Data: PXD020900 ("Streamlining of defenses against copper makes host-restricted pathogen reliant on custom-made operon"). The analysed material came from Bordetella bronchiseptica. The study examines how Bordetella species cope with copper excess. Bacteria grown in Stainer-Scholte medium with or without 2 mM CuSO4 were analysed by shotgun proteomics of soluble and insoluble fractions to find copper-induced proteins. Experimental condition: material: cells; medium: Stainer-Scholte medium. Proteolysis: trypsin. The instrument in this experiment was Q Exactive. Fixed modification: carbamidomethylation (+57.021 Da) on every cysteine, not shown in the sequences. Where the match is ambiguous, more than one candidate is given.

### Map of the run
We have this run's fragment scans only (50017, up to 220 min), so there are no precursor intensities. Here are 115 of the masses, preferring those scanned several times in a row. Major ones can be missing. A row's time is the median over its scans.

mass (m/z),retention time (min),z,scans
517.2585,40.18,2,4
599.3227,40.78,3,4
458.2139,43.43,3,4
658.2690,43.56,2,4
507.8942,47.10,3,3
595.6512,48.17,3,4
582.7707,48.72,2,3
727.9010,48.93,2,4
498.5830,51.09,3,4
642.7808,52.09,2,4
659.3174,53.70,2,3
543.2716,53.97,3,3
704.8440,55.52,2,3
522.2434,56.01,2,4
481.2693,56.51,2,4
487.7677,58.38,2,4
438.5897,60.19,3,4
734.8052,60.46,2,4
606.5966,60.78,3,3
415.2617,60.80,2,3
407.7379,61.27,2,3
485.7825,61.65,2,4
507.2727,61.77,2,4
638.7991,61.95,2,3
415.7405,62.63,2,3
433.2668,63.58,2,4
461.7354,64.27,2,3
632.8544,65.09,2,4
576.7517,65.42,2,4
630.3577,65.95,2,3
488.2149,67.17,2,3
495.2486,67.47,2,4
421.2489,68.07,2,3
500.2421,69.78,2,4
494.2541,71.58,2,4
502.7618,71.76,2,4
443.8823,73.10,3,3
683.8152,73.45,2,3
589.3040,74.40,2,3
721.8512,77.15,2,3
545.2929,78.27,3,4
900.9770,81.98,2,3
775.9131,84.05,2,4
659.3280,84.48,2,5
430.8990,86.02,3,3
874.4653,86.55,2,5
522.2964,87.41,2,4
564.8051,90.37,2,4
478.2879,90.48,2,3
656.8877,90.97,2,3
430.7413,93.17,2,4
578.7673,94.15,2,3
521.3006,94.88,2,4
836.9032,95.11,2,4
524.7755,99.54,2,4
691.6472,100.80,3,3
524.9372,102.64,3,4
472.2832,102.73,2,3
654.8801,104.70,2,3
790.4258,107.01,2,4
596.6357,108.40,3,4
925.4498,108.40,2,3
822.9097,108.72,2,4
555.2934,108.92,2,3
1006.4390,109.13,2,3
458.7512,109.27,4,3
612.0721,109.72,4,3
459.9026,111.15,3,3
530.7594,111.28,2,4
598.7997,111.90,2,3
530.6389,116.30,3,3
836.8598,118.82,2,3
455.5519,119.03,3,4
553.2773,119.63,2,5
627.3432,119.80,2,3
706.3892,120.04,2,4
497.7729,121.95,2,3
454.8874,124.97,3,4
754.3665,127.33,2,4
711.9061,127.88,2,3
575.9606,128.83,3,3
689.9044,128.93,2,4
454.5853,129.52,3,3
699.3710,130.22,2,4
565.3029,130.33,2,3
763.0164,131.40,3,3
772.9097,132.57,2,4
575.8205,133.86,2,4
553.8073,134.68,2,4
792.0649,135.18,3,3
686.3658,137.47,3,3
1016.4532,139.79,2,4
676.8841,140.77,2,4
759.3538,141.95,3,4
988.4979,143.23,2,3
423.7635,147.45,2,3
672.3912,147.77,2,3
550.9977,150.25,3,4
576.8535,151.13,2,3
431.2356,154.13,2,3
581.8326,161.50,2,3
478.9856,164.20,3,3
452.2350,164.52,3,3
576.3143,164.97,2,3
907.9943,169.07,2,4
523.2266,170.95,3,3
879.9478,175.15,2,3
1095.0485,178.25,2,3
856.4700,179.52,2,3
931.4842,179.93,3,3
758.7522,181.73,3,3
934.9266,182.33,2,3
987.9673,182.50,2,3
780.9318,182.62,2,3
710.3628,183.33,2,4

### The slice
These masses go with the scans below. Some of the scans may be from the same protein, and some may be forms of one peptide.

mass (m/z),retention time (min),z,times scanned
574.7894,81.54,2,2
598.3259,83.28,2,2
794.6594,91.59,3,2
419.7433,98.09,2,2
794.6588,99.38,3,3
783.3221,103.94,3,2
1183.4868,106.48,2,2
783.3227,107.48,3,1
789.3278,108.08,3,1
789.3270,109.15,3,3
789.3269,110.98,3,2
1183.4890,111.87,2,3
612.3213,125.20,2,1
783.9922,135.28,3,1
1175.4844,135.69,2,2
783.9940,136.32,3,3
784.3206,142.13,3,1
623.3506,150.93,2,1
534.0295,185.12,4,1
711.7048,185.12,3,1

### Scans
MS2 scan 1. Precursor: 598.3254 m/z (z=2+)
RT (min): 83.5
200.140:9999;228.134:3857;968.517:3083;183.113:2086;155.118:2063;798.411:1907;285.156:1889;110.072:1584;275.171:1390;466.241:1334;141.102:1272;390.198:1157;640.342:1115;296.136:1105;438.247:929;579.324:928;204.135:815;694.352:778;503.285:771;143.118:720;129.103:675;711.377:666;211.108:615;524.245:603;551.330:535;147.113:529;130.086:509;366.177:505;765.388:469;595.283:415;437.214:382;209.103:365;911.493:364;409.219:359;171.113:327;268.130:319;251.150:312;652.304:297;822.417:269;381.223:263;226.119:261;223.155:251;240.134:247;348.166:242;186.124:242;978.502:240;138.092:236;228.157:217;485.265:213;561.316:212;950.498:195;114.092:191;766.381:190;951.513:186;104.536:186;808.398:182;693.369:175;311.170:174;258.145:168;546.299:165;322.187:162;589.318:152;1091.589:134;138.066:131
Assigned peaks: {"147.113": "y1", "204.135": "y2", "275.171": "y3", "390.198": "y4", "503.285": "y5", "640.342": "y6", "711.377": "y7", "798.411": "y8", "911.493": "y9", "968.517": "y10", "228.134": "b2", "285.156": "b3", "693.369": "b7", "129.103": "y1-H2O", "130.086": "y1-NH3", "186.124": "y2-H2O", "258.145": "y3-NH3", "694.352": "y7-NH3", "950.498": "y10-H2O", "211.108": "b2-NH3", "268.130": "b3-NH3", "200.140": "a2", "589.318": "precursor-H2O++", "143.118": "internal-IG-CO", "171.113": "internal-IG", "209.103": "internal-AH", "223.155": "internal-HI-CO", "251.150": "internal-HI", "296.136": "internal-SAH", "322.187": "internal-AHI", "366.177": "internal-HID", "409.219": "internal-ISAH", "437.214": "internal-AHID", "110.072": "H immonium"}
Peptide matches:
1) NIGISAHIDAGK 0.99
Protein: Elongation factor G 1 (fusA1, Q7WRC7) (or a close relative)

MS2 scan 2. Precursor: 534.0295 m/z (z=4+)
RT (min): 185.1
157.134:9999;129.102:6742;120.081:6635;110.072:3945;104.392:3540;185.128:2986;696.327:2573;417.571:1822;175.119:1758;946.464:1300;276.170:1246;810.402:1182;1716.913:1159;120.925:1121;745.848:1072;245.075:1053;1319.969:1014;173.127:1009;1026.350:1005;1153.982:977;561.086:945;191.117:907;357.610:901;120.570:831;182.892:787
Assigned peaks: {"175.119": "y1", "276.170": "y2", "696.327": "y5", "946.464": "y7", "185.128": "b2", "157.134": "a2", "245.075": "internal-ED", "110.072": "H immonium", "120.081": "F immonium"}
Peptide matches:
1) AILAFKEDALDHLEQYTR 0.90
Protein: Transcriptional regulator, IclR family, C-terminal domain protein (L490_0475, A0ABR4RAG7)

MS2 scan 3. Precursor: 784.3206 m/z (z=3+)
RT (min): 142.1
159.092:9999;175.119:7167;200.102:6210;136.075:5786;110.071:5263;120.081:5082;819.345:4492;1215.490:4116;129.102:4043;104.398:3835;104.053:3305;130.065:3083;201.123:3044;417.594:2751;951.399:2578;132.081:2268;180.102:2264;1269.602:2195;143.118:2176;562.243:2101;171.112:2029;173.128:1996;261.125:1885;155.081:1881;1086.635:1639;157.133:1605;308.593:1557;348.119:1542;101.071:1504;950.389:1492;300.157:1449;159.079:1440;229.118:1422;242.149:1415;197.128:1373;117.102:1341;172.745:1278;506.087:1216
Assigned peaks: {"175.119": "y1", "562.243": "y4", "819.345": "y6", "950.389": "y7", "171.112": "b2", "300.157": "b3", "1215.490": "b12", "951.399": "b10-H2O", "143.118": "a2", "348.119": "internal-TMD", "101.071": "Q immonium", "104.053": "M immonium", "110.071": "H immonium", "159.092": "W immonium"}
Peptide matches:
1) LGETHDGSATMDWMEQEQ[+0.9840]ER 0.80
2) LGETHDGSATMDWMEQ[+0.9840]EQER 0.05
Protein: Elongation factor G 1 (fusA1, Q7WRC7)

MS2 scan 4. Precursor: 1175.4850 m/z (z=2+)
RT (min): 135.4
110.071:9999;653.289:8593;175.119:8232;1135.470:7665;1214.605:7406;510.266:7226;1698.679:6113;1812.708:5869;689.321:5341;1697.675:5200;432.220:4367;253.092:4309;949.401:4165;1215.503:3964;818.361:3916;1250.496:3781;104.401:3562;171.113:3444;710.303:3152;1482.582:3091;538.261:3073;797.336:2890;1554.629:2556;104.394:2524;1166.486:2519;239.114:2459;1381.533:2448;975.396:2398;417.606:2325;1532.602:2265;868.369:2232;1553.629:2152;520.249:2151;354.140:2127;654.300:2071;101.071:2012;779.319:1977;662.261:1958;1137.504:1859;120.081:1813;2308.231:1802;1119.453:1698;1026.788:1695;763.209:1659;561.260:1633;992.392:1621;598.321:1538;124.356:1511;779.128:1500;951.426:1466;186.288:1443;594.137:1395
Assigned peaks: {"175.119": "y1", "432.220": "y3", "561.260": "y4", "689.321": "y5", "818.361": "y6", "949.401": "y7", "1135.470": "y8", "1250.496": "y9", "1381.533": "y10", "1482.582": "y11", "1553.629": "y12", "1697.675": "y14", "1812.708": "y15", "975.396": "y16++", "171.113": "b2", "538.261": "b5", "653.289": "b6", "710.303": "b7", "797.336": "b8", "868.369": "b9", "1215.503": "b12", "1532.602": "b14", "520.249": "b5-H2O", "779.319": "b8-H2O", "951.426": "b10-H2O", "510.266": "a5", "1166.486": "precursor-H2O++", "239.114": "internal-TH", "253.092": "internal-HD", "354.140": "internal-THD", "101.071": "Q immonium", "110.071": "H immonium", "1554.629": "y12 isotope", "1698.679": "y14 isotope"}
Peptide matches:
1) LGETHDGSATMDWMEQEQER 0.99
Protein: Elongation factor G 1 (fusA1, Q7WRC7)

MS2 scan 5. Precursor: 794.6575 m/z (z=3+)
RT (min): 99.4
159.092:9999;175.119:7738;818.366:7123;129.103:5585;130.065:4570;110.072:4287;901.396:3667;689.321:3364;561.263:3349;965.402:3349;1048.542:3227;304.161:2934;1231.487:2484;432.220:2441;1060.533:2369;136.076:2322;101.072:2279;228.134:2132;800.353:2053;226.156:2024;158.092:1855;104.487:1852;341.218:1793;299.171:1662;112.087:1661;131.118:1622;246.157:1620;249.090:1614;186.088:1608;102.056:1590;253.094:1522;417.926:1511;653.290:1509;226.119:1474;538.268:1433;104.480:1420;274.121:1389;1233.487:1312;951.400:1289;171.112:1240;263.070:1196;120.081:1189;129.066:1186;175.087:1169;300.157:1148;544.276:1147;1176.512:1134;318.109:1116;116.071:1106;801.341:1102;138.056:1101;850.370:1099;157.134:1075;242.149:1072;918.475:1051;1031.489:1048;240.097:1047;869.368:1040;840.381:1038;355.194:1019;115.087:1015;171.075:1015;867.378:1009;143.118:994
Against scan 4, the neutral mass is about 32.00 Da heavier. The peaks in common include that scan's b2, b5, b6, y1, y3, y4, y5 and y6.
Assigned peaks: {"175.119": "y1", "304.161": "y2", "432.220": "y3", "561.263": "y4", "689.321": "y5", "818.366": "y6", "965.402": "y7", "171.112": "b2", "300.157": "b3", "538.268": "b5", "653.290": "b6", "1231.487": "b12", "158.092": "y1-NH3", "800.353": "y6-H2O", "801.341": "y6-NH3", "901.396": "y7-CH4SO", "850.370": "b9-H2O", "143.118": "a2", "249.090": "internal-TM[+15.9949]", "253.094": "internal-HD", "263.070": "internal-M[+15.9949]D", "101.072": "Q immonium", "102.056": "E immonium", "110.072": "H immonium", "112.087": "R-NH3 immonium", "159.092": "W immonium"}
Peptide matches:
1) LGETHDGSATM[+15.9949]DWM[+15.9949]EQEQER 0.99
Protein: Elongation factor G 1 (fusA1, Q7WRC7)

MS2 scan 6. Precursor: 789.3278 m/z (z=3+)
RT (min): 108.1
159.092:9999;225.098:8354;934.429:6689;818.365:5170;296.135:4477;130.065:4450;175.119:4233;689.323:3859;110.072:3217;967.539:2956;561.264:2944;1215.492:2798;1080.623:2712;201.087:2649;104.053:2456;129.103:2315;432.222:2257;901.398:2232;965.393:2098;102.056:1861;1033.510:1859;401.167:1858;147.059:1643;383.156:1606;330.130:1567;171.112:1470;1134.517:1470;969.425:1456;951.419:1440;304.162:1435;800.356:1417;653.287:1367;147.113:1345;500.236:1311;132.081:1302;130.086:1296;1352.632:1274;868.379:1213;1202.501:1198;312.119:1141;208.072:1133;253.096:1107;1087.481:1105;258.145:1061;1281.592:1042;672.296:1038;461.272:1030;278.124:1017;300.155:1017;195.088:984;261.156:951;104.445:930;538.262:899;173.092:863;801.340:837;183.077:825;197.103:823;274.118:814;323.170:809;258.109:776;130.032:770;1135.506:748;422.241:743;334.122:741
Compared with scan 5, the neutral mass is about 15.99 Da lighter. Shared peaks include that scan's b6, y1, y2, y3, y4, y5, y6 and y7. Moved by the same mass: scan 5's b12 to 1215.492.
Assigned peaks: {"175.119": "y1", "304.162": "y2", "432.222": "y3", "561.264": "y4", "689.323": "y5", "818.365": "y6", "965.393": "y7", "171.112": "b2", "300.155": "b3", "538.262": "b5", "653.287": "b6", "868.379": "b9", "969.425": "b10", "1215.492": "b12", "672.296": "y5-NH3", "800.356": "y6-H2O", "801.340": "y6-NH3", "401.167": "y6-NH3++", "901.398": "y7-CH4SO", "1087.481": "y8-CH4SO", "1202.501": "y9-CH4SO", "951.419": "b10-H2O", "173.092": "internal-AT", "258.109": "internal-EQ", "334.122": "internal-WM[+15.9949]", "102.056": "E immonium", "104.053": "M immonium", "110.072": "H immonium", "159.092": "W immonium"}
Peptide matches:
1) LGETHDGSATMDWM[+15.9949]EQEQER 0.98
Protein: Elongation factor G 1 (fusA1, Q7WRC7)

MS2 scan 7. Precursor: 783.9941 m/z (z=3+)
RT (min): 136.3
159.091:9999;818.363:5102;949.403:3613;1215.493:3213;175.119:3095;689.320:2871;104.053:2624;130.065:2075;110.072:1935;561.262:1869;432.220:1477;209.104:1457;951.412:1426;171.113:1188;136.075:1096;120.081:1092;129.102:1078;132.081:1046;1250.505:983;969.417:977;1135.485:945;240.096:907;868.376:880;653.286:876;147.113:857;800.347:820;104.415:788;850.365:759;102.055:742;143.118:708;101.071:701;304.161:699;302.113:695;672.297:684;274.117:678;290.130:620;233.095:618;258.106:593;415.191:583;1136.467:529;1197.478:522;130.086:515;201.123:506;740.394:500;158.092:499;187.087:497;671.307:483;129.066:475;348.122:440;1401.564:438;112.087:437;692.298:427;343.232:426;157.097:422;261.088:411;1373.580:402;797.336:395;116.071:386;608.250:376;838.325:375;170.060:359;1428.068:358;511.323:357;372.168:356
Same neutral mass as scan 4, in a different charge state. The peaks in common include scan 4's y1, y3, y4, y5, y6, y7, y8 and y9.
Assigned peaks: {"175.119": "y1", "304.161": "y2", "432.220": "y3", "561.262": "y4", "689.320": "y5", "818.363": "y6", "949.403": "y7", "1135.485": "y8", "1250.505": "y9", "171.113": "b2", "653.286": "b6", "797.336": "b8", "868.376": "b9", "969.417": "b10", "1215.493": "b12", "608.250": "b12++", "1401.564": "b13", "158.092": "y1-NH3", "415.191": "y3-NH3", "671.307": "y5-H2O", "672.297": "y5-NH3", "800.347": "y6-H2O", "692.298": "b7-H2O", "850.365": "b9-H2O", "951.412": "b10-H2O", "1197.478": "b12-H2O", "143.118": "a2", "1373.580": "a13", "233.095": "internal-TM", "240.096": "internal-EQ-H2O", "258.106": "internal-EQ", "261.088": "internal-ME", "274.117": "internal-DW-CO", "302.113": "internal-DW", "348.122": "internal-TMD", "101.071": "Q immonium", "102.055": "E immonium", "104.053": "M immonium", "110.072": "H immonium", "112.087": "R-NH3 immonium", "159.091": "W immonium"}
Peptide matches:
1) LGETHDGSATMDWMEQEQER 0.99
Protein: Elongation factor G 1 (fusA1, Q7WRC7)

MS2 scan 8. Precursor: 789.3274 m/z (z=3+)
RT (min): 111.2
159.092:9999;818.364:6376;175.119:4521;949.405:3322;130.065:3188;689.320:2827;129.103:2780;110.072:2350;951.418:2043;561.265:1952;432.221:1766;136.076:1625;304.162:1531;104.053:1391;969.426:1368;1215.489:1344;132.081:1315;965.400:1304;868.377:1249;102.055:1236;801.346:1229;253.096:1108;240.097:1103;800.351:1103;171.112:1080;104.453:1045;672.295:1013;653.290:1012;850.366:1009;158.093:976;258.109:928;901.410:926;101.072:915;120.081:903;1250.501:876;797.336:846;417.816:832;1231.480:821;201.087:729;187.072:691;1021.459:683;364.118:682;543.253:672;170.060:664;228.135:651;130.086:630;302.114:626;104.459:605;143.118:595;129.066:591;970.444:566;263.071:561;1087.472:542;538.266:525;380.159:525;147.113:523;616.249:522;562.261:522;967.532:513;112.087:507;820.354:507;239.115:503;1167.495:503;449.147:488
The same precursor as scan 6, but 3 min later. A modification may sit on another residue here, which would move the fragments between the two sites. The peaks in common include that scan's b9, b10, y1, y2, y3, y4, y5 and y6.
Assigned peaks: {"175.119": "y1", "304.162": "y2", "432.221": "y3", "561.265": "y4", "689.320": "y5", "818.364": "y6", "949.405": "y7", "1250.501": "y9", "171.112": "b2", "538.266": "b5", "653.290": "b6", "797.336": "b8", "868.377": "b9", "969.426": "b10", "1231.480": "b12", "616.249": "b12++", "158.093": "y1-NH3", "543.253": "y4-H2O", "672.295": "y5-NH3", "800.351": "y6-H2O", "801.346": "y6-NH3", "850.366": "b9-H2O", "951.418": "b10-H2O", "1167.495": "b12-CH4SO", "143.118": "a2", "187.072": "internal-GE", "239.115": "internal-TH", "240.097": "internal-EQ-H2O", "258.109": "internal-EQ", "263.071": "internal-M[+15.9949]D", "302.114": "internal-DW", "364.118": "internal-TM[+15.9949]D", "449.147": "internal-M[+15.9949]DW", "101.072": "Q immonium", "102.055": "E immonium", "104.053": "M immonium", "110.072": "H immonium", "112.087": "R-NH3 immonium", "159.092": "W immonium"}
Peptide matches:
1) LGETHDGSATM[+15.9949]DWMEQEQER 0.95
Protein: Elongation factor G 1 (fusA1, Q7WRC7)

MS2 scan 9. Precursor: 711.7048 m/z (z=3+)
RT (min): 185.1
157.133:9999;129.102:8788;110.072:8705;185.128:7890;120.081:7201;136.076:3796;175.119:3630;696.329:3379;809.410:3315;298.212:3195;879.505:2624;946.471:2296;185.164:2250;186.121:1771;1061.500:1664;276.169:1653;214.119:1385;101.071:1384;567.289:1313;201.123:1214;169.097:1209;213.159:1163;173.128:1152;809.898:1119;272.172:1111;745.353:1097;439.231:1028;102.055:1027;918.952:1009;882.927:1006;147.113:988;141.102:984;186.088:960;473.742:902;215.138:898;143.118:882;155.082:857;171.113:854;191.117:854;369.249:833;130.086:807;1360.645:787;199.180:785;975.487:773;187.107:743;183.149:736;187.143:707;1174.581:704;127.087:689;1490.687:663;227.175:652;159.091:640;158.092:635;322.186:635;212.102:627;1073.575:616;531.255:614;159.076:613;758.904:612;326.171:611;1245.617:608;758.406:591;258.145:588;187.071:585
Same neutral mass as scan 2, in a different charge state and at about the same time. Recurring here: scan 2's b2, y1, y2, y5 and y7.
Assigned peaks: {"175.119": "y1", "276.169": "y2", "439.231": "y3", "567.289": "y4", "696.329": "y5", "809.410": "y6", "946.471": "y7", "473.742": "y7++", "1061.500": "y8", "531.255": "y8++", "1174.581": "y9", "1245.617": "y10", "1360.645": "y11", "745.353": "y12++", "882.927": "y14++", "185.128": "b2", "298.212": "b3", "369.249": "b4", "158.092": "y1-NH3", "157.133": "a2", "159.076": "internal-DA-CO", "187.071": "internal-DA", "199.180": "internal-IL-CO", "227.175": "internal-IL", "258.145": "internal-KE", "101.071": "Q immonium", "102.055": "E immonium", "110.072": "H immonium", "120.081": "F immonium", "136.076": "Y immonium"}
Peptide matches:
1) AILAFKEDALDHLEQYTR 0.99
Protein: Transcriptional regulator, IclR family, C-terminal domain protein (L490_0475, A0ABR4RAG7)

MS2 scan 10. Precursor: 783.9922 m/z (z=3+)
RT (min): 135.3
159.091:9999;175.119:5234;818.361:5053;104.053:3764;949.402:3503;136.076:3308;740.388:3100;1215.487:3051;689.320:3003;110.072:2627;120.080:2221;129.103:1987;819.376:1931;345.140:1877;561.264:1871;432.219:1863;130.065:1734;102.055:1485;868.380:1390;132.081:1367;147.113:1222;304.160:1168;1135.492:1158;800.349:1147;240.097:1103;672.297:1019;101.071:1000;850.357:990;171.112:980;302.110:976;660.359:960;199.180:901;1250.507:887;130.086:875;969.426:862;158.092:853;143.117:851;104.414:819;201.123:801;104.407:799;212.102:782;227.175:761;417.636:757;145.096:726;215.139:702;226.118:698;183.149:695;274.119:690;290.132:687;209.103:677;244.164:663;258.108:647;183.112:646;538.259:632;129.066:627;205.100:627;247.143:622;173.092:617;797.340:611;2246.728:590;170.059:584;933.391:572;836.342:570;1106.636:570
The same neutral mass as scan 4, at another charge and at about the same time. Shared peaks include that scan's b12, y1, y3, y4, y5, y6, y7 and y9.
Assigned peaks: {"175.119": "y1", "304.160": "y2", "432.219": "y3", "561.264": "y4", "689.320": "y5", "818.361": "y6", "949.402": "y7", "1250.507": "y9", "171.112": "b2", "538.259": "b5", "797.340": "b8", "868.380": "b9", "969.426": "b10", "1215.487": "b12", "158.092": "y1-NH3", "672.297": "y5-NH3", "800.349": "y6-H2O", "143.117": "a2", "145.096": "internal-AT-CO", "173.092": "internal-AT", "240.097": "internal-EQ-H2O", "258.108": "internal-EQ", "274.119": "internal-DW-CO", "302.110": "internal-DW", "101.071": "Q immonium", "102.055": "E immonium", "104.053": "M immonium", "110.072": "H immonium", "159.091": "W immonium"}
Peptide matches:
1) LGETHDGSATMDWMEQEQER 0.99
Protein: Elongation factor G 1 (fusA1, Q7WRC7)

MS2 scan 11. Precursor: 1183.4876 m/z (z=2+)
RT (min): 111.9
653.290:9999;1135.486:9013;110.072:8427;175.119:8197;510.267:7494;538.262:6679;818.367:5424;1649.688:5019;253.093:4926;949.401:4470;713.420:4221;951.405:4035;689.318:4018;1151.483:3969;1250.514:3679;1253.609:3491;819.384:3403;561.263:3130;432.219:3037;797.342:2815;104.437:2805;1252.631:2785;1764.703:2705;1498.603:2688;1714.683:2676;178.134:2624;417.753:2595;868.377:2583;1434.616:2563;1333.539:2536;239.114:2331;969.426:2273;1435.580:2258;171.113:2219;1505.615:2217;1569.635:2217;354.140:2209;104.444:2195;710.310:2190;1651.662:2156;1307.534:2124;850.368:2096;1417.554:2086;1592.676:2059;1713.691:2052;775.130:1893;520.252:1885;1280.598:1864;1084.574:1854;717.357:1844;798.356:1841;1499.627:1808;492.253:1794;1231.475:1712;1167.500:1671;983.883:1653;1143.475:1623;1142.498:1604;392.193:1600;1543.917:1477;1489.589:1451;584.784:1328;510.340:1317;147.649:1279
Same neutral mass as scan 8, in a different charge state. Recurring here: that scan's b12, y1, y3, y4, y5, y6, y7 and y9.
Assigned peaks: {"175.119": "y1", "432.219": "y3", "561.263": "y4", "689.318": "y5", "818.367": "y6", "949.401": "y7", "1135.486": "y8", "1250.514": "y9", "1498.603": "y11", "1569.635": "y12", "1713.691": "y14", "171.113": "b2", "538.262": "b5", "653.290": "b6", "710.310": "b7", "797.342": "b8", "868.377": "b9", "969.426": "b10", "1231.475": "b12", "1417.554": "b13", "1333.539": "y10-CH4SO", "1649.688": "y14-CH4SO", "1764.703": "y15-CH4SO", "520.252": "b5-H2O", "850.368": "b9-H2O", "951.405": "b10-H2O", "510.267": "a5", "1151.483": "precursor-CH4SO++", "239.114": "internal-TH", "253.093": "internal-HD", "354.140": "internal-THD", "110.072": "H immonium", "1714.683": "y14 isotope"}
Peptide matches:
1) LGETHDGSATM[+15.9949]DWMEQEQER 0.99
Protein: Elongation factor G 1 (fusA1, Q7WRC7)

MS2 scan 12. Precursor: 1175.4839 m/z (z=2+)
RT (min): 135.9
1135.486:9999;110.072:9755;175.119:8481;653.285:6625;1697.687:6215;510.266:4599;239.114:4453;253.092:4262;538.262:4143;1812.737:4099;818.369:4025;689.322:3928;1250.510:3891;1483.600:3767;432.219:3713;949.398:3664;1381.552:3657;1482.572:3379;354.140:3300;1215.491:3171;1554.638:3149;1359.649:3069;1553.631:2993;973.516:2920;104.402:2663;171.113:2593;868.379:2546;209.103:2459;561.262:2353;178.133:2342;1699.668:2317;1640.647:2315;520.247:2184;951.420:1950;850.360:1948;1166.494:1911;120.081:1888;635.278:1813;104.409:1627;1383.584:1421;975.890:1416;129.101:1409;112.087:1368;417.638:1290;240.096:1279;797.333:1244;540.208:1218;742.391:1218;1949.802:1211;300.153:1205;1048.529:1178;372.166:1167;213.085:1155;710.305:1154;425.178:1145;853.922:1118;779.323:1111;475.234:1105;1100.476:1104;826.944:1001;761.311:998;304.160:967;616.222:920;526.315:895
The same neutral mass as scan 10, in a different charge state. The peaks in common include that scan's y1, y2, y3, y4, y5, y6, y7 and y9.
Assigned peaks: {"175.119": "y1", "304.160": "y2", "432.219": "y3", "561.262": "y4", "689.322": "y5", "818.369": "y6", "949.398": "y7", "1135.486": "y8", "1250.510": "y9", "1381.552": "y10", "1553.631": "y12", "1640.647": "y13", "1697.687": "y14", "1812.737": "y15", "1949.802": "y16", "171.113": "b2", "300.153": "b3", "538.262": "b5", "653.285": "b6", "710.305": "b7", "797.333": "b8", "868.379": "b9", "1100.476": "b11", "1215.491": "b12", "520.247": "b5-H2O", "635.278": "b6-H2O", "779.323": "b8-H2O", "850.360": "b9-H2O", "951.420": "b10-H2O", "510.266": "a5", "1166.494": "precursor-H2O++", "239.114": "internal-TH", "253.092": "internal-HD", "354.140": "internal-THD", "425.178": "internal-GETH", "110.072": "H immonium", "112.087": "R-NH3 immonium", "1554.638": "y12 isotope"}
Peptide matches:
1) LGETHDGSATMDWMEQEQER 0.99
Protein: Elongation factor G 1 (fusA1, Q7WRC7)

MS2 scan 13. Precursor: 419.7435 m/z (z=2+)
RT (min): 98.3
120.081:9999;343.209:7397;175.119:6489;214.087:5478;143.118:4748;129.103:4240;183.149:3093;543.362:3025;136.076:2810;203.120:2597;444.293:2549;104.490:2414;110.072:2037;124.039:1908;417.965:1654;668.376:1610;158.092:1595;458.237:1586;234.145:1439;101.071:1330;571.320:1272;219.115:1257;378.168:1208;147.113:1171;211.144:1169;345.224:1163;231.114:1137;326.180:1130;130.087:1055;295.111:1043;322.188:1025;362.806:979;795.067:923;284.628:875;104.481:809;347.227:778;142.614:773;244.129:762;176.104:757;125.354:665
Assigned peaks: {"175.119": "y1", "343.209": "y3", "458.237": "y4", "571.320": "y5", "668.376": "y6", "158.092": "y1-NH3", "326.180": "y3-NH3", "143.118": "a2"}
Peptide matches:
1) GLPLDPAR 0.99
Protein: Transcriptional regulator, IclR family, C-terminal domain protein (L490_0475, A0ABR4RAG7)

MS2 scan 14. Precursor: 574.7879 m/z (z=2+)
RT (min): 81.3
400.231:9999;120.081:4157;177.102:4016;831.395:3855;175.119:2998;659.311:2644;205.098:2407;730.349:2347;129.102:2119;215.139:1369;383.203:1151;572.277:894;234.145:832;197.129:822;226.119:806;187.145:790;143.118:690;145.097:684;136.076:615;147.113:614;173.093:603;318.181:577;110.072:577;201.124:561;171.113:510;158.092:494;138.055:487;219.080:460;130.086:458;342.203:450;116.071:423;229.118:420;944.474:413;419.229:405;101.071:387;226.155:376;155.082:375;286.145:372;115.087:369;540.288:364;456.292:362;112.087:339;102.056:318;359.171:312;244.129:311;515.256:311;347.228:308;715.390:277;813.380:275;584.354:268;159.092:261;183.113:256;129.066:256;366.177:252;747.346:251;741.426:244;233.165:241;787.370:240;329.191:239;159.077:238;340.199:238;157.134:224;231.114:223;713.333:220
Assigned peaks: {"175.119": "y1", "400.231": "y3", "515.256": "y4", "572.277": "y5", "659.311": "y6", "730.349": "y7", "831.395": "y8", "944.474": "y9", "205.098": "b2", "318.181": "b3", "419.229": "b4", "158.092": "y1-NH3", "383.203": "y3-NH3", "813.380": "y8-H2O", "177.102": "a2", "145.097": "internal-TA-CO", "155.082": "internal-TA-H2O", "159.077": "internal-AS", "173.093": "internal-TA", "187.145": "internal-IT-CO", "197.129": "internal-IT-H2O", "215.139": "internal-IT", "226.119": "internal-PQ", "101.071": "Q immonium", "112.087": "R-NH3 immonium", "120.081": "F immonium"}
Peptide matches:
1) GFITASGDPQR 0.99
Protein: Transcriptional regulator, IclR family, C-terminal domain protein (L490_0475, A0ABR4RAG7)

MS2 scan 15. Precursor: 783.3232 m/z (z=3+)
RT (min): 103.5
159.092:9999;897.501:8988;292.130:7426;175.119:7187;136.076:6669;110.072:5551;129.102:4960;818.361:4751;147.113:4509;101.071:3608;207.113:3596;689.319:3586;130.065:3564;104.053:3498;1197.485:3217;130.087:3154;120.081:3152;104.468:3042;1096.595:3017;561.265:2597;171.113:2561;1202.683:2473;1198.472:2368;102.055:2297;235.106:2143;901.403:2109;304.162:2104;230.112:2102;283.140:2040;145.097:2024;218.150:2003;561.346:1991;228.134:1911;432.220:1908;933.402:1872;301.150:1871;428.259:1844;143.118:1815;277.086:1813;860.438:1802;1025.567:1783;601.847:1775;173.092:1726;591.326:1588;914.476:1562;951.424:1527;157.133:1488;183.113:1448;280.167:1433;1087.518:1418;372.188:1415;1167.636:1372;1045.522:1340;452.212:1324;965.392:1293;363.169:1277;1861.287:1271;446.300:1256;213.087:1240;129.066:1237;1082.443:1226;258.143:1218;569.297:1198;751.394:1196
Against scan 8, this peptide measures about 18.01 Da lighter. Recurring here: scan 8's b2, y1, y2, y3, y4, y5 and y6. Moved by the same mass: that scan's b10 to 951.424.
Assigned peaks: {"175.119": "y1", "304.162": "y2", "432.220": "y3", "561.265": "y4", "689.319": "y5", "818.361": "y6", "965.392": "y7", "171.113": "b2", "951.424": "b10", "1082.443": "b11", "1197.485": "b12", "901.403": "y7-CH4SO", "933.402": "b10-H2O", "143.118": "a2", "101.071": "Q immonium", "102.055": "E immonium", "104.053": "M immonium", "110.072": "H immonium", "159.092": "W immonium"}
Peptide matches:
1) LGETHD[-18.0106]GSATMDWM[+15.9949]EQEQER 0.55
2) LGE[-18.0106]THDGSATMDWM[+15.9949]EQEQER 0.10
3) LGET[-18.0106]HDGSATMDWM[+15.9949]EQEQER 0.05
4) LGETHDGSAT[-18.0106]MDWM[+15.9949]EQEQER 0.05
Protein: Elongation factor G 1 (fusA1, Q7WRC7), if the peptide is right

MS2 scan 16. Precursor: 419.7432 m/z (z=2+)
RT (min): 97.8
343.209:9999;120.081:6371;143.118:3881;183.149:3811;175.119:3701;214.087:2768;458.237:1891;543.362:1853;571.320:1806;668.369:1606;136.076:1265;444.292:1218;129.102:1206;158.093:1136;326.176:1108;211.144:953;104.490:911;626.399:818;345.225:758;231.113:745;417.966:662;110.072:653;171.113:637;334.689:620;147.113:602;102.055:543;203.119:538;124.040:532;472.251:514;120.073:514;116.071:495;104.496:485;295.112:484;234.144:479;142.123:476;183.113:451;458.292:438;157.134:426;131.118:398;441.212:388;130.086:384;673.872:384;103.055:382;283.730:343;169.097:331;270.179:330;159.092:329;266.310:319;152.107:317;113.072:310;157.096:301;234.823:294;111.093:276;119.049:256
Same precursor as scan 13. The peaks in common include scan 13's y1, y3, y4, y5 and y6.
Assigned peaks: {"175.119": "y1", "343.209": "y3", "458.237": "y4", "571.320": "y5", "668.369": "y6", "334.689": "y6++", "171.113": "b2", "158.093": "y1-NH3", "441.212": "y4-NH3", "326.176": "y6-NH3++", "143.118": "a2", "169.097": "internal-PA", "183.149": "internal-LP-CO", "211.144": "internal-LP"}
Peptide matches:
1) GLPLDPAR 0.99
Protein: Transcriptional regulator, IclR family, C-terminal domain protein (L490_0475, A0ABR4RAG7)

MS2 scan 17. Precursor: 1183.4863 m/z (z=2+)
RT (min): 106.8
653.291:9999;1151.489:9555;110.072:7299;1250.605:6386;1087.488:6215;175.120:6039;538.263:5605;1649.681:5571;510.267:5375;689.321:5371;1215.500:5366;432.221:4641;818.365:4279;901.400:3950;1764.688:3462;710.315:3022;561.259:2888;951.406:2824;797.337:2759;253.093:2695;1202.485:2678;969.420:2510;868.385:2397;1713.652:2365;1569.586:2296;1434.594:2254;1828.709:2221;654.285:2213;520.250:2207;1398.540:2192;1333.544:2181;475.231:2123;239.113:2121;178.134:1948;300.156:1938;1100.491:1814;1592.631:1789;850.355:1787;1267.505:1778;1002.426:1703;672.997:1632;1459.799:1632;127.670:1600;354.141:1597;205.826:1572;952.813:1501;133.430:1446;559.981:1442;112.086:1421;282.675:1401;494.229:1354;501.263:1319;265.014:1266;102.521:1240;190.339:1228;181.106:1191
The same neutral mass as scan 8, in a different charge state, but 4 min earlier. A modification may sit on another residue here, which would move the fragments between the two sites. Shared peaks include that scan's b8, b9, b10, y1, y3, y4, y5 and y6.
Assigned peaks: {"175.120": "y1", "432.221": "y3", "561.259": "y4", "689.321": "y5", "818.365": "y6", "1151.489": "y8", "1713.652": "y14", "1828.709": "y15", "300.156": "b3", "538.263": "b5", "653.291": "b6", "710.315": "b7", "797.337": "b8", "868.385": "b9", "969.420": "b10", "1215.500": "b12", "901.400": "y7-CH4SO", "1087.488": "y8-CH4SO", "1333.544": "y10-CH4SO", "1434.594": "y11-CH4SO", "1649.681": "y14-CH4SO", "520.250": "b5-H2O", "850.355": "b9-H2O", "951.406": "b10-H2O", "510.267": "a5", "239.113": "internal-TH", "253.093": "internal-HD", "354.141": "internal-THD", "110.072": "H immonium", "112.086": "R-NH3 immonium"}
Peptide matches:
1) LGETHDGSATMDWM[+15.9949]EQEQER 0.98
Protein: Elongation factor G 1 (fusA1, Q7WRC7)

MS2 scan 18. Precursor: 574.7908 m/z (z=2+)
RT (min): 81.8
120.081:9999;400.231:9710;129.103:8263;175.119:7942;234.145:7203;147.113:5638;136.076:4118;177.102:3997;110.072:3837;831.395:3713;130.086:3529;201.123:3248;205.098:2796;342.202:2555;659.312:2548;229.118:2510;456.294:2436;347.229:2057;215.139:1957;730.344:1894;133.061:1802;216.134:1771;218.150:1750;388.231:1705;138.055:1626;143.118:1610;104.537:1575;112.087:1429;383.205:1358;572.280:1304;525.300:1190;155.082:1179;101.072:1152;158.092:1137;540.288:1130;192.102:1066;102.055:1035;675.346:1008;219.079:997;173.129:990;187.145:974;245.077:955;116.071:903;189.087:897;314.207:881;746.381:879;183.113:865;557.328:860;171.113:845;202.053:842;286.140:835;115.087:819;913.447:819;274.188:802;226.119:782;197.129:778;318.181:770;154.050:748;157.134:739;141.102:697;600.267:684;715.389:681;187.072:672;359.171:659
The same precursor as scan 14. The peaks in common include that scan's b2, b3, y1, y3, y5, y6, y7 and y8.
Assigned peaks: {"175.119": "y1", "400.231": "y3", "572.280": "y5", "659.312": "y6", "730.344": "y7", "831.395": "y8", "205.098": "b2", "318.181": "b3", "158.092": "y1-NH3", "383.205": "y3-NH3", "177.102": "a2", "101.072": "Q immonium", "112.087": "R-NH3 immonium", "120.081": "F immonium"}
Peptide matches:
1) GFITASGDPQR 0.99
Protein: Transcriptional regulator, IclR family, C-terminal domain protein (L490_0475, A0ABR4RAG7)

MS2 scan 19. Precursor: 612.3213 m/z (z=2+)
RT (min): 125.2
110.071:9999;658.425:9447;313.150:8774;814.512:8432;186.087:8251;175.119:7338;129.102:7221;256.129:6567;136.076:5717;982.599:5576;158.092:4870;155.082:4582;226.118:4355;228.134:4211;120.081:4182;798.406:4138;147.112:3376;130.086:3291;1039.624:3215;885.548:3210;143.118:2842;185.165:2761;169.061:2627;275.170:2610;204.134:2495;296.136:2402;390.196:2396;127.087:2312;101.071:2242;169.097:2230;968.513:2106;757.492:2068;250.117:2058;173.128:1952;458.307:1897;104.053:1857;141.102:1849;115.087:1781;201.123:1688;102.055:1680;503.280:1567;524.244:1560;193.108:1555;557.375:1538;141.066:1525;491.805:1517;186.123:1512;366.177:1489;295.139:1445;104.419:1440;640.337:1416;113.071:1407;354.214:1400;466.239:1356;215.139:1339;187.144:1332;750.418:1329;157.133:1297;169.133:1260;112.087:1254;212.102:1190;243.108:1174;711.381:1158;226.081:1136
Relative to scan 1, the neutral mass is about 27.99 Da heavier. Shared peaks include that scan's y2, y3, y4, y5, y6, y7, y8 and y10. Shifted by that mass: that scan's b2 to 256.129, b3 to 313.150.
Assigned peaks: {"147.112": "y1", "204.134": "y2", "275.170": "y3", "390.196": "y4", "503.280": "y5", "640.337": "y6", "711.381": "y7", "798.406": "y8", "968.513": "y10", "256.129": "b2", "313.150": "b3", "129.102": "y1-H2O", "130.086": "y1-NH3", "186.123": "y2-H2O", "295.139": "b3-H2O", "466.239": "b9-H2O++", "228.134": "a2", "296.136": "internal-SAH", "366.177": "internal-HID", "110.071": "H immonium"}
Peptide matches:
1) [+27.9949]-NIGISAHIDAGK 0.85
Protein: Elongation factor G 1 (fusA1, Q7WRC7) (or a close relative)

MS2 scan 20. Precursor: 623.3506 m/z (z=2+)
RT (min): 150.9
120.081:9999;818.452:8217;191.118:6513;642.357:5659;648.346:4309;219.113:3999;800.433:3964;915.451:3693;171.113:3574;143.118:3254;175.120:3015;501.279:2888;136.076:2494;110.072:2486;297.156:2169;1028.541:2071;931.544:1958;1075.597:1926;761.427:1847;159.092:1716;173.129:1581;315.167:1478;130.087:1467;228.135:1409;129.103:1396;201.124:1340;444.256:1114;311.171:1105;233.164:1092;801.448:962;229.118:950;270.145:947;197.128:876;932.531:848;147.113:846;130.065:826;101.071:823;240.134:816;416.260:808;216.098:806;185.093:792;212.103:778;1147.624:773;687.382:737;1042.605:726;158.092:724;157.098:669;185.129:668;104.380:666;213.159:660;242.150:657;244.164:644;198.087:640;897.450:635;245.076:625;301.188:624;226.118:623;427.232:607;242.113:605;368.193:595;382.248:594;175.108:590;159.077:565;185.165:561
Assigned peaks: {"175.120": "y1", "444.256": "y4", "501.279": "y5", "648.346": "y6", "761.427": "y7", "818.452": "y8", "931.544": "y9", "1075.597": "y11", "171.113": "b2", "228.135": "b3", "315.167": "b4", "158.092": "y1-NH3", "427.232": "y4-NH3", "800.433": "y8-H2O", "297.156": "b4-H2O", "143.118": "a2", "173.129": "internal-SI-CO", "198.087": "internal-AGS-H2O", "201.124": "internal-SI", "216.098": "internal-AGS", "226.118": "internal-GPA", "270.145": "internal-PAT", "120.081": "F immonium"}
Peptide matches:
1) VAGSIGLFGPATR 0.99
Protein: Transcriptional regulator, IclR family, C-terminal domain protein (L490_0475, A0ABR4RAG7)

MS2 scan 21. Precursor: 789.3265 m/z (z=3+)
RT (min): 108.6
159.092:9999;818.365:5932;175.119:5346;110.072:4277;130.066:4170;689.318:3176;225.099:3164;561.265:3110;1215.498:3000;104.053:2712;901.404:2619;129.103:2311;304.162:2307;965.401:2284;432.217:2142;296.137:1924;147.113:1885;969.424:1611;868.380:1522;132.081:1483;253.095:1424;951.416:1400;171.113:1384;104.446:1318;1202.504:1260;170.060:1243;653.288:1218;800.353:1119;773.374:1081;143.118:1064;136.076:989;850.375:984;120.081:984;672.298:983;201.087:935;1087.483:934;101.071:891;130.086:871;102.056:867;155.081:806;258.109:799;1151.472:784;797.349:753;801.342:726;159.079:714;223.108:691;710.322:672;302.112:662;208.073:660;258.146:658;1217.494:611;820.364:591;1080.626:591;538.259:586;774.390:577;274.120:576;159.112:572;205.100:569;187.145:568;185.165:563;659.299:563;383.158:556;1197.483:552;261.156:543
The same neutral mass as scan 17, at another charge, but 2 min later. The peaks in common include scan 17's b10, b12, y1, y3, y4, y5, y6 and y8.
Assigned peaks: {"175.119": "y1", "304.162": "y2", "432.217": "y3", "561.265": "y4", "689.318": "y5", "818.365": "y6", "965.401": "y7", "1151.472": "y8", "171.113": "b2", "538.259": "b5", "653.288": "b6", "710.322": "b7", "797.349": "b8", "868.380": "b9", "969.424": "b10", "1215.498": "b12", "672.298": "y5-NH3", "800.353": "y6-H2O", "801.342": "y6-NH3", "901.404": "y7-CH4SO", "1087.483": "y8-CH4SO", "1202.504": "y9-CH4SO", "850.375": "b9-H2O", "951.416": "b10-H2O", "1197.483": "b12-H2O", "143.118": "a2", "225.099": "internal-HD-CO", "253.095": "internal-HD", "258.109": "internal-EQ", "274.120": "internal-DW-CO", "302.112": "internal-DW", "101.071": "Q immonium", "102.056": "E immonium", "104.053": "M immonium", "110.072": "H immonium", "159.092": "W immonium"}
Peptide matches:
1) LGETHDGSATMDWM[+15.9949]EQEQER 0.99
Protein: Elongation factor G 1 (fusA1, Q7WRC7)

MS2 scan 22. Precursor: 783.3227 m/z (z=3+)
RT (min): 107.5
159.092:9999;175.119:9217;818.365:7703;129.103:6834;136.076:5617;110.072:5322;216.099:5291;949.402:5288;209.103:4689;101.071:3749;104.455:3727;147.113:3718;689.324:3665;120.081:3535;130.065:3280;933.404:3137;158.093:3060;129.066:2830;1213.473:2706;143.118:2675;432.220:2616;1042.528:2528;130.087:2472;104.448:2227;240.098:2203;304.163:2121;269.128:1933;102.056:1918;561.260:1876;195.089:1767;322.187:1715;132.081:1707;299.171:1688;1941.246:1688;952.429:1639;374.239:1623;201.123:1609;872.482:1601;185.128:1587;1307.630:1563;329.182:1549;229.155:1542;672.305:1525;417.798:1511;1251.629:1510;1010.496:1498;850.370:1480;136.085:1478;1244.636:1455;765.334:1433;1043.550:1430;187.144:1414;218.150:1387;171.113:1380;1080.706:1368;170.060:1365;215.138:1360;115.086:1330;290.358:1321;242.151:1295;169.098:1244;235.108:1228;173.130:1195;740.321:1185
Relative to scan 21, the neutral mass is about 18.01 Da lighter. The peaks in common include scan 21's b2, y1, y2, y3, y4, y5 and y6. Shifted by that mass: scan 21's b9 to 850.370.
Assigned peaks: {"175.119": "y1", "304.163": "y2", "432.220": "y3", "561.260": "y4", "689.324": "y5", "818.365": "y6", "949.402": "y7", "171.113": "b2", "850.370": "b9", "1213.473": "b12", "158.093": "y1-NH3", "933.404": "b10-H2O", "143.118": "a2", "216.099": "internal-GSA", "101.071": "Q immonium", "102.056": "E immonium", "110.072": "H immonium", "159.092": "W immonium"}
Peptide matches:
1) LGETHD[-18.0106]GSATM[+15.9949]DWMEQEQER 0.55
2) LGE[-18.0106]THDGSATM[+15.9949]DWMEQEQER 0.15
3) LGET[-18.0106]HDGSATM[+15.9949]DWMEQEQER 0.10
4) LGETHDGS[-18.0106]ATM[+15.9949]DWMEQEQER 0.05
Protein: Elongation factor G 1 (fusA1, Q7WRC7)

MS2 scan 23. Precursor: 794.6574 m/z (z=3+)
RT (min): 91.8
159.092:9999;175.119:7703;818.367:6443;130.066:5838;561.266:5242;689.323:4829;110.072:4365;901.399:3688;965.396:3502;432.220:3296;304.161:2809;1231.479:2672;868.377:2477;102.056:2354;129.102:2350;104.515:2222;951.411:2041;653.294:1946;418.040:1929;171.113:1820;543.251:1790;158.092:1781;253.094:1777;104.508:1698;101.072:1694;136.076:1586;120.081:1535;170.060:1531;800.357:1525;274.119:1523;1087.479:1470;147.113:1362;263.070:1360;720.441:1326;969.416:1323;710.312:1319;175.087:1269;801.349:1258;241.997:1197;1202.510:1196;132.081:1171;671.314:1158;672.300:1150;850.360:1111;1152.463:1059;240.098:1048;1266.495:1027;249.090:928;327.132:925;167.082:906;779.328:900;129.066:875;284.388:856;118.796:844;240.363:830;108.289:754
Same precursor as scan 5, but 8 min earlier. Shared peaks include scan 5's b12, y1, y2, y3, y4, y5, y6 and y7.
Assigned peaks: {"175.119": "y1", "304.161": "y2", "432.220": "y3", "561.266": "y4", "689.323": "y5", "818.367": "y6", "965.396": "y7", "1266.495": "y9", "171.113": "b2", "653.294": "b6", "710.312": "b7", "868.377": "b9", "969.416": "b10", "1231.479": "b12", "158.092": "y1-NH3", "543.251": "y4-H2O", "671.314": "y5-H2O", "672.300": "y5-NH3", "800.357": "y6-H2O", "801.349": "y6-NH3", "901.399": "y7-CH4SO", "1087.479": "y8-CH4SO", "1202.510": "y9-CH4SO", "779.328": "b8-H2O", "850.360": "b9-H2O", "951.411": "b10-H2O", "249.090": "internal-TM[+15.9949]", "253.094": "internal-HD", "263.070": "internal-M[+15.9949]D", "101.072": "Q immonium", "102.056": "E immonium", "110.072": "H immonium", "159.092": "W immonium"}
Peptide matches:
1) LGETHDGSATM[+15.9949]DWM[+15.9949]EQEQER 0.99
Protein: Elongation factor G 1 (fusA1, Q7WRC7)

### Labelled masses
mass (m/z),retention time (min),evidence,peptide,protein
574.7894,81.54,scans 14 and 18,GFITASGDPQR,"Transcriptional regulator, IclR family, C-terminal domain protein (A0ABR4RAG7)"
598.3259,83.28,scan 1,NIGISAHIDAGK,fusA1 (or a close relative)
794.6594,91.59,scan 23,LGETHDGSATM[+15.9949]DWM[+15.9949]EQEQER,fusA1
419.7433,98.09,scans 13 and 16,GLPLDPAR,"Transcriptional regulator, IclR family, C-terminal domain protein (A0ABR4RAG7)"
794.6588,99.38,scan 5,LGETHDGSATM[+15.9949]DWM[+15.9949]EQEQER,fusA1
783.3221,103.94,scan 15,LGETHD[-18.0106]GSATMDWM[+15.9949]EQEQER (uncertain),"fusA1, if the peptide is right"
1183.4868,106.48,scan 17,LGETHDGSATMDWM[+15.9949]EQEQER,fusA1
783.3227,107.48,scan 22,LGETHD[-18.0106]GSATM[+15.9949]DWMEQEQER (site uncertain),fusA1
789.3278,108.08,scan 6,LGETHDGSATMDWM[+15.9949]EQEQER,fusA1
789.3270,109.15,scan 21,LGETHDGSATMDWM[+15.9949]EQEQER,fusA1
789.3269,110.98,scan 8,LGETHDGSATM[+15.9949]DWMEQEQER,fusA1
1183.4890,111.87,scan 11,LGETHDGSATM[+15.9949]DWMEQEQER,fusA1
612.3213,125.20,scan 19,[+27.9949]-NIGISAHIDAGK,fusA1 (or a close relative)
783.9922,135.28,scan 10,LGETHDGSATMDWMEQEQER,fusA1
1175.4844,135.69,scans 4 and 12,LGETHDGSATMDWMEQEQER,fusA1
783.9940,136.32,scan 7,LGETHDGSATMDWMEQEQER,fusA1
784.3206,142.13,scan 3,LGETHDGSATMDWMEQEQ[+0.9840]ER (site uncertain),fusA1
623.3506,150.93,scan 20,VAGSIGLFGPATR,"Transcriptional regulator, IclR family, C-terminal domain protein (A0ABR4RAG7)"
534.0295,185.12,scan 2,AILAFKEDALDHLEQYTR,"Transcriptional regulator, IclR family, C-terminal domain protein (A0ABR4RAG7)"
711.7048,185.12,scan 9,AILAFKEDALDHLEQYTR,"Transcriptional regulator, IclR family, C-terminal domain protein (A0ABR4RAG7)"

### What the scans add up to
- Scans 1, 3, 4, 5, 6, 7, 8, 10, 11, 12, 17, 19, 21, 22 and 23: 2 peptides of Elongation factor G 1 (fusA1, Q7WRC7). These scans cover residues 12-23 and 40-59 of its 700 residues. 1 of the peptides could also come from a close relative. Scan 15 may belong here too.
- Scans 2, 9, 13, 14, 16, 18 and 20: 4 peptides of Transcriptional regulator, IclR family, C-terminal domain protein (L490_0475, A0ABR4RAG7). These scans cover residues 69-79, 160-185 and 222-234 of its 260 residues.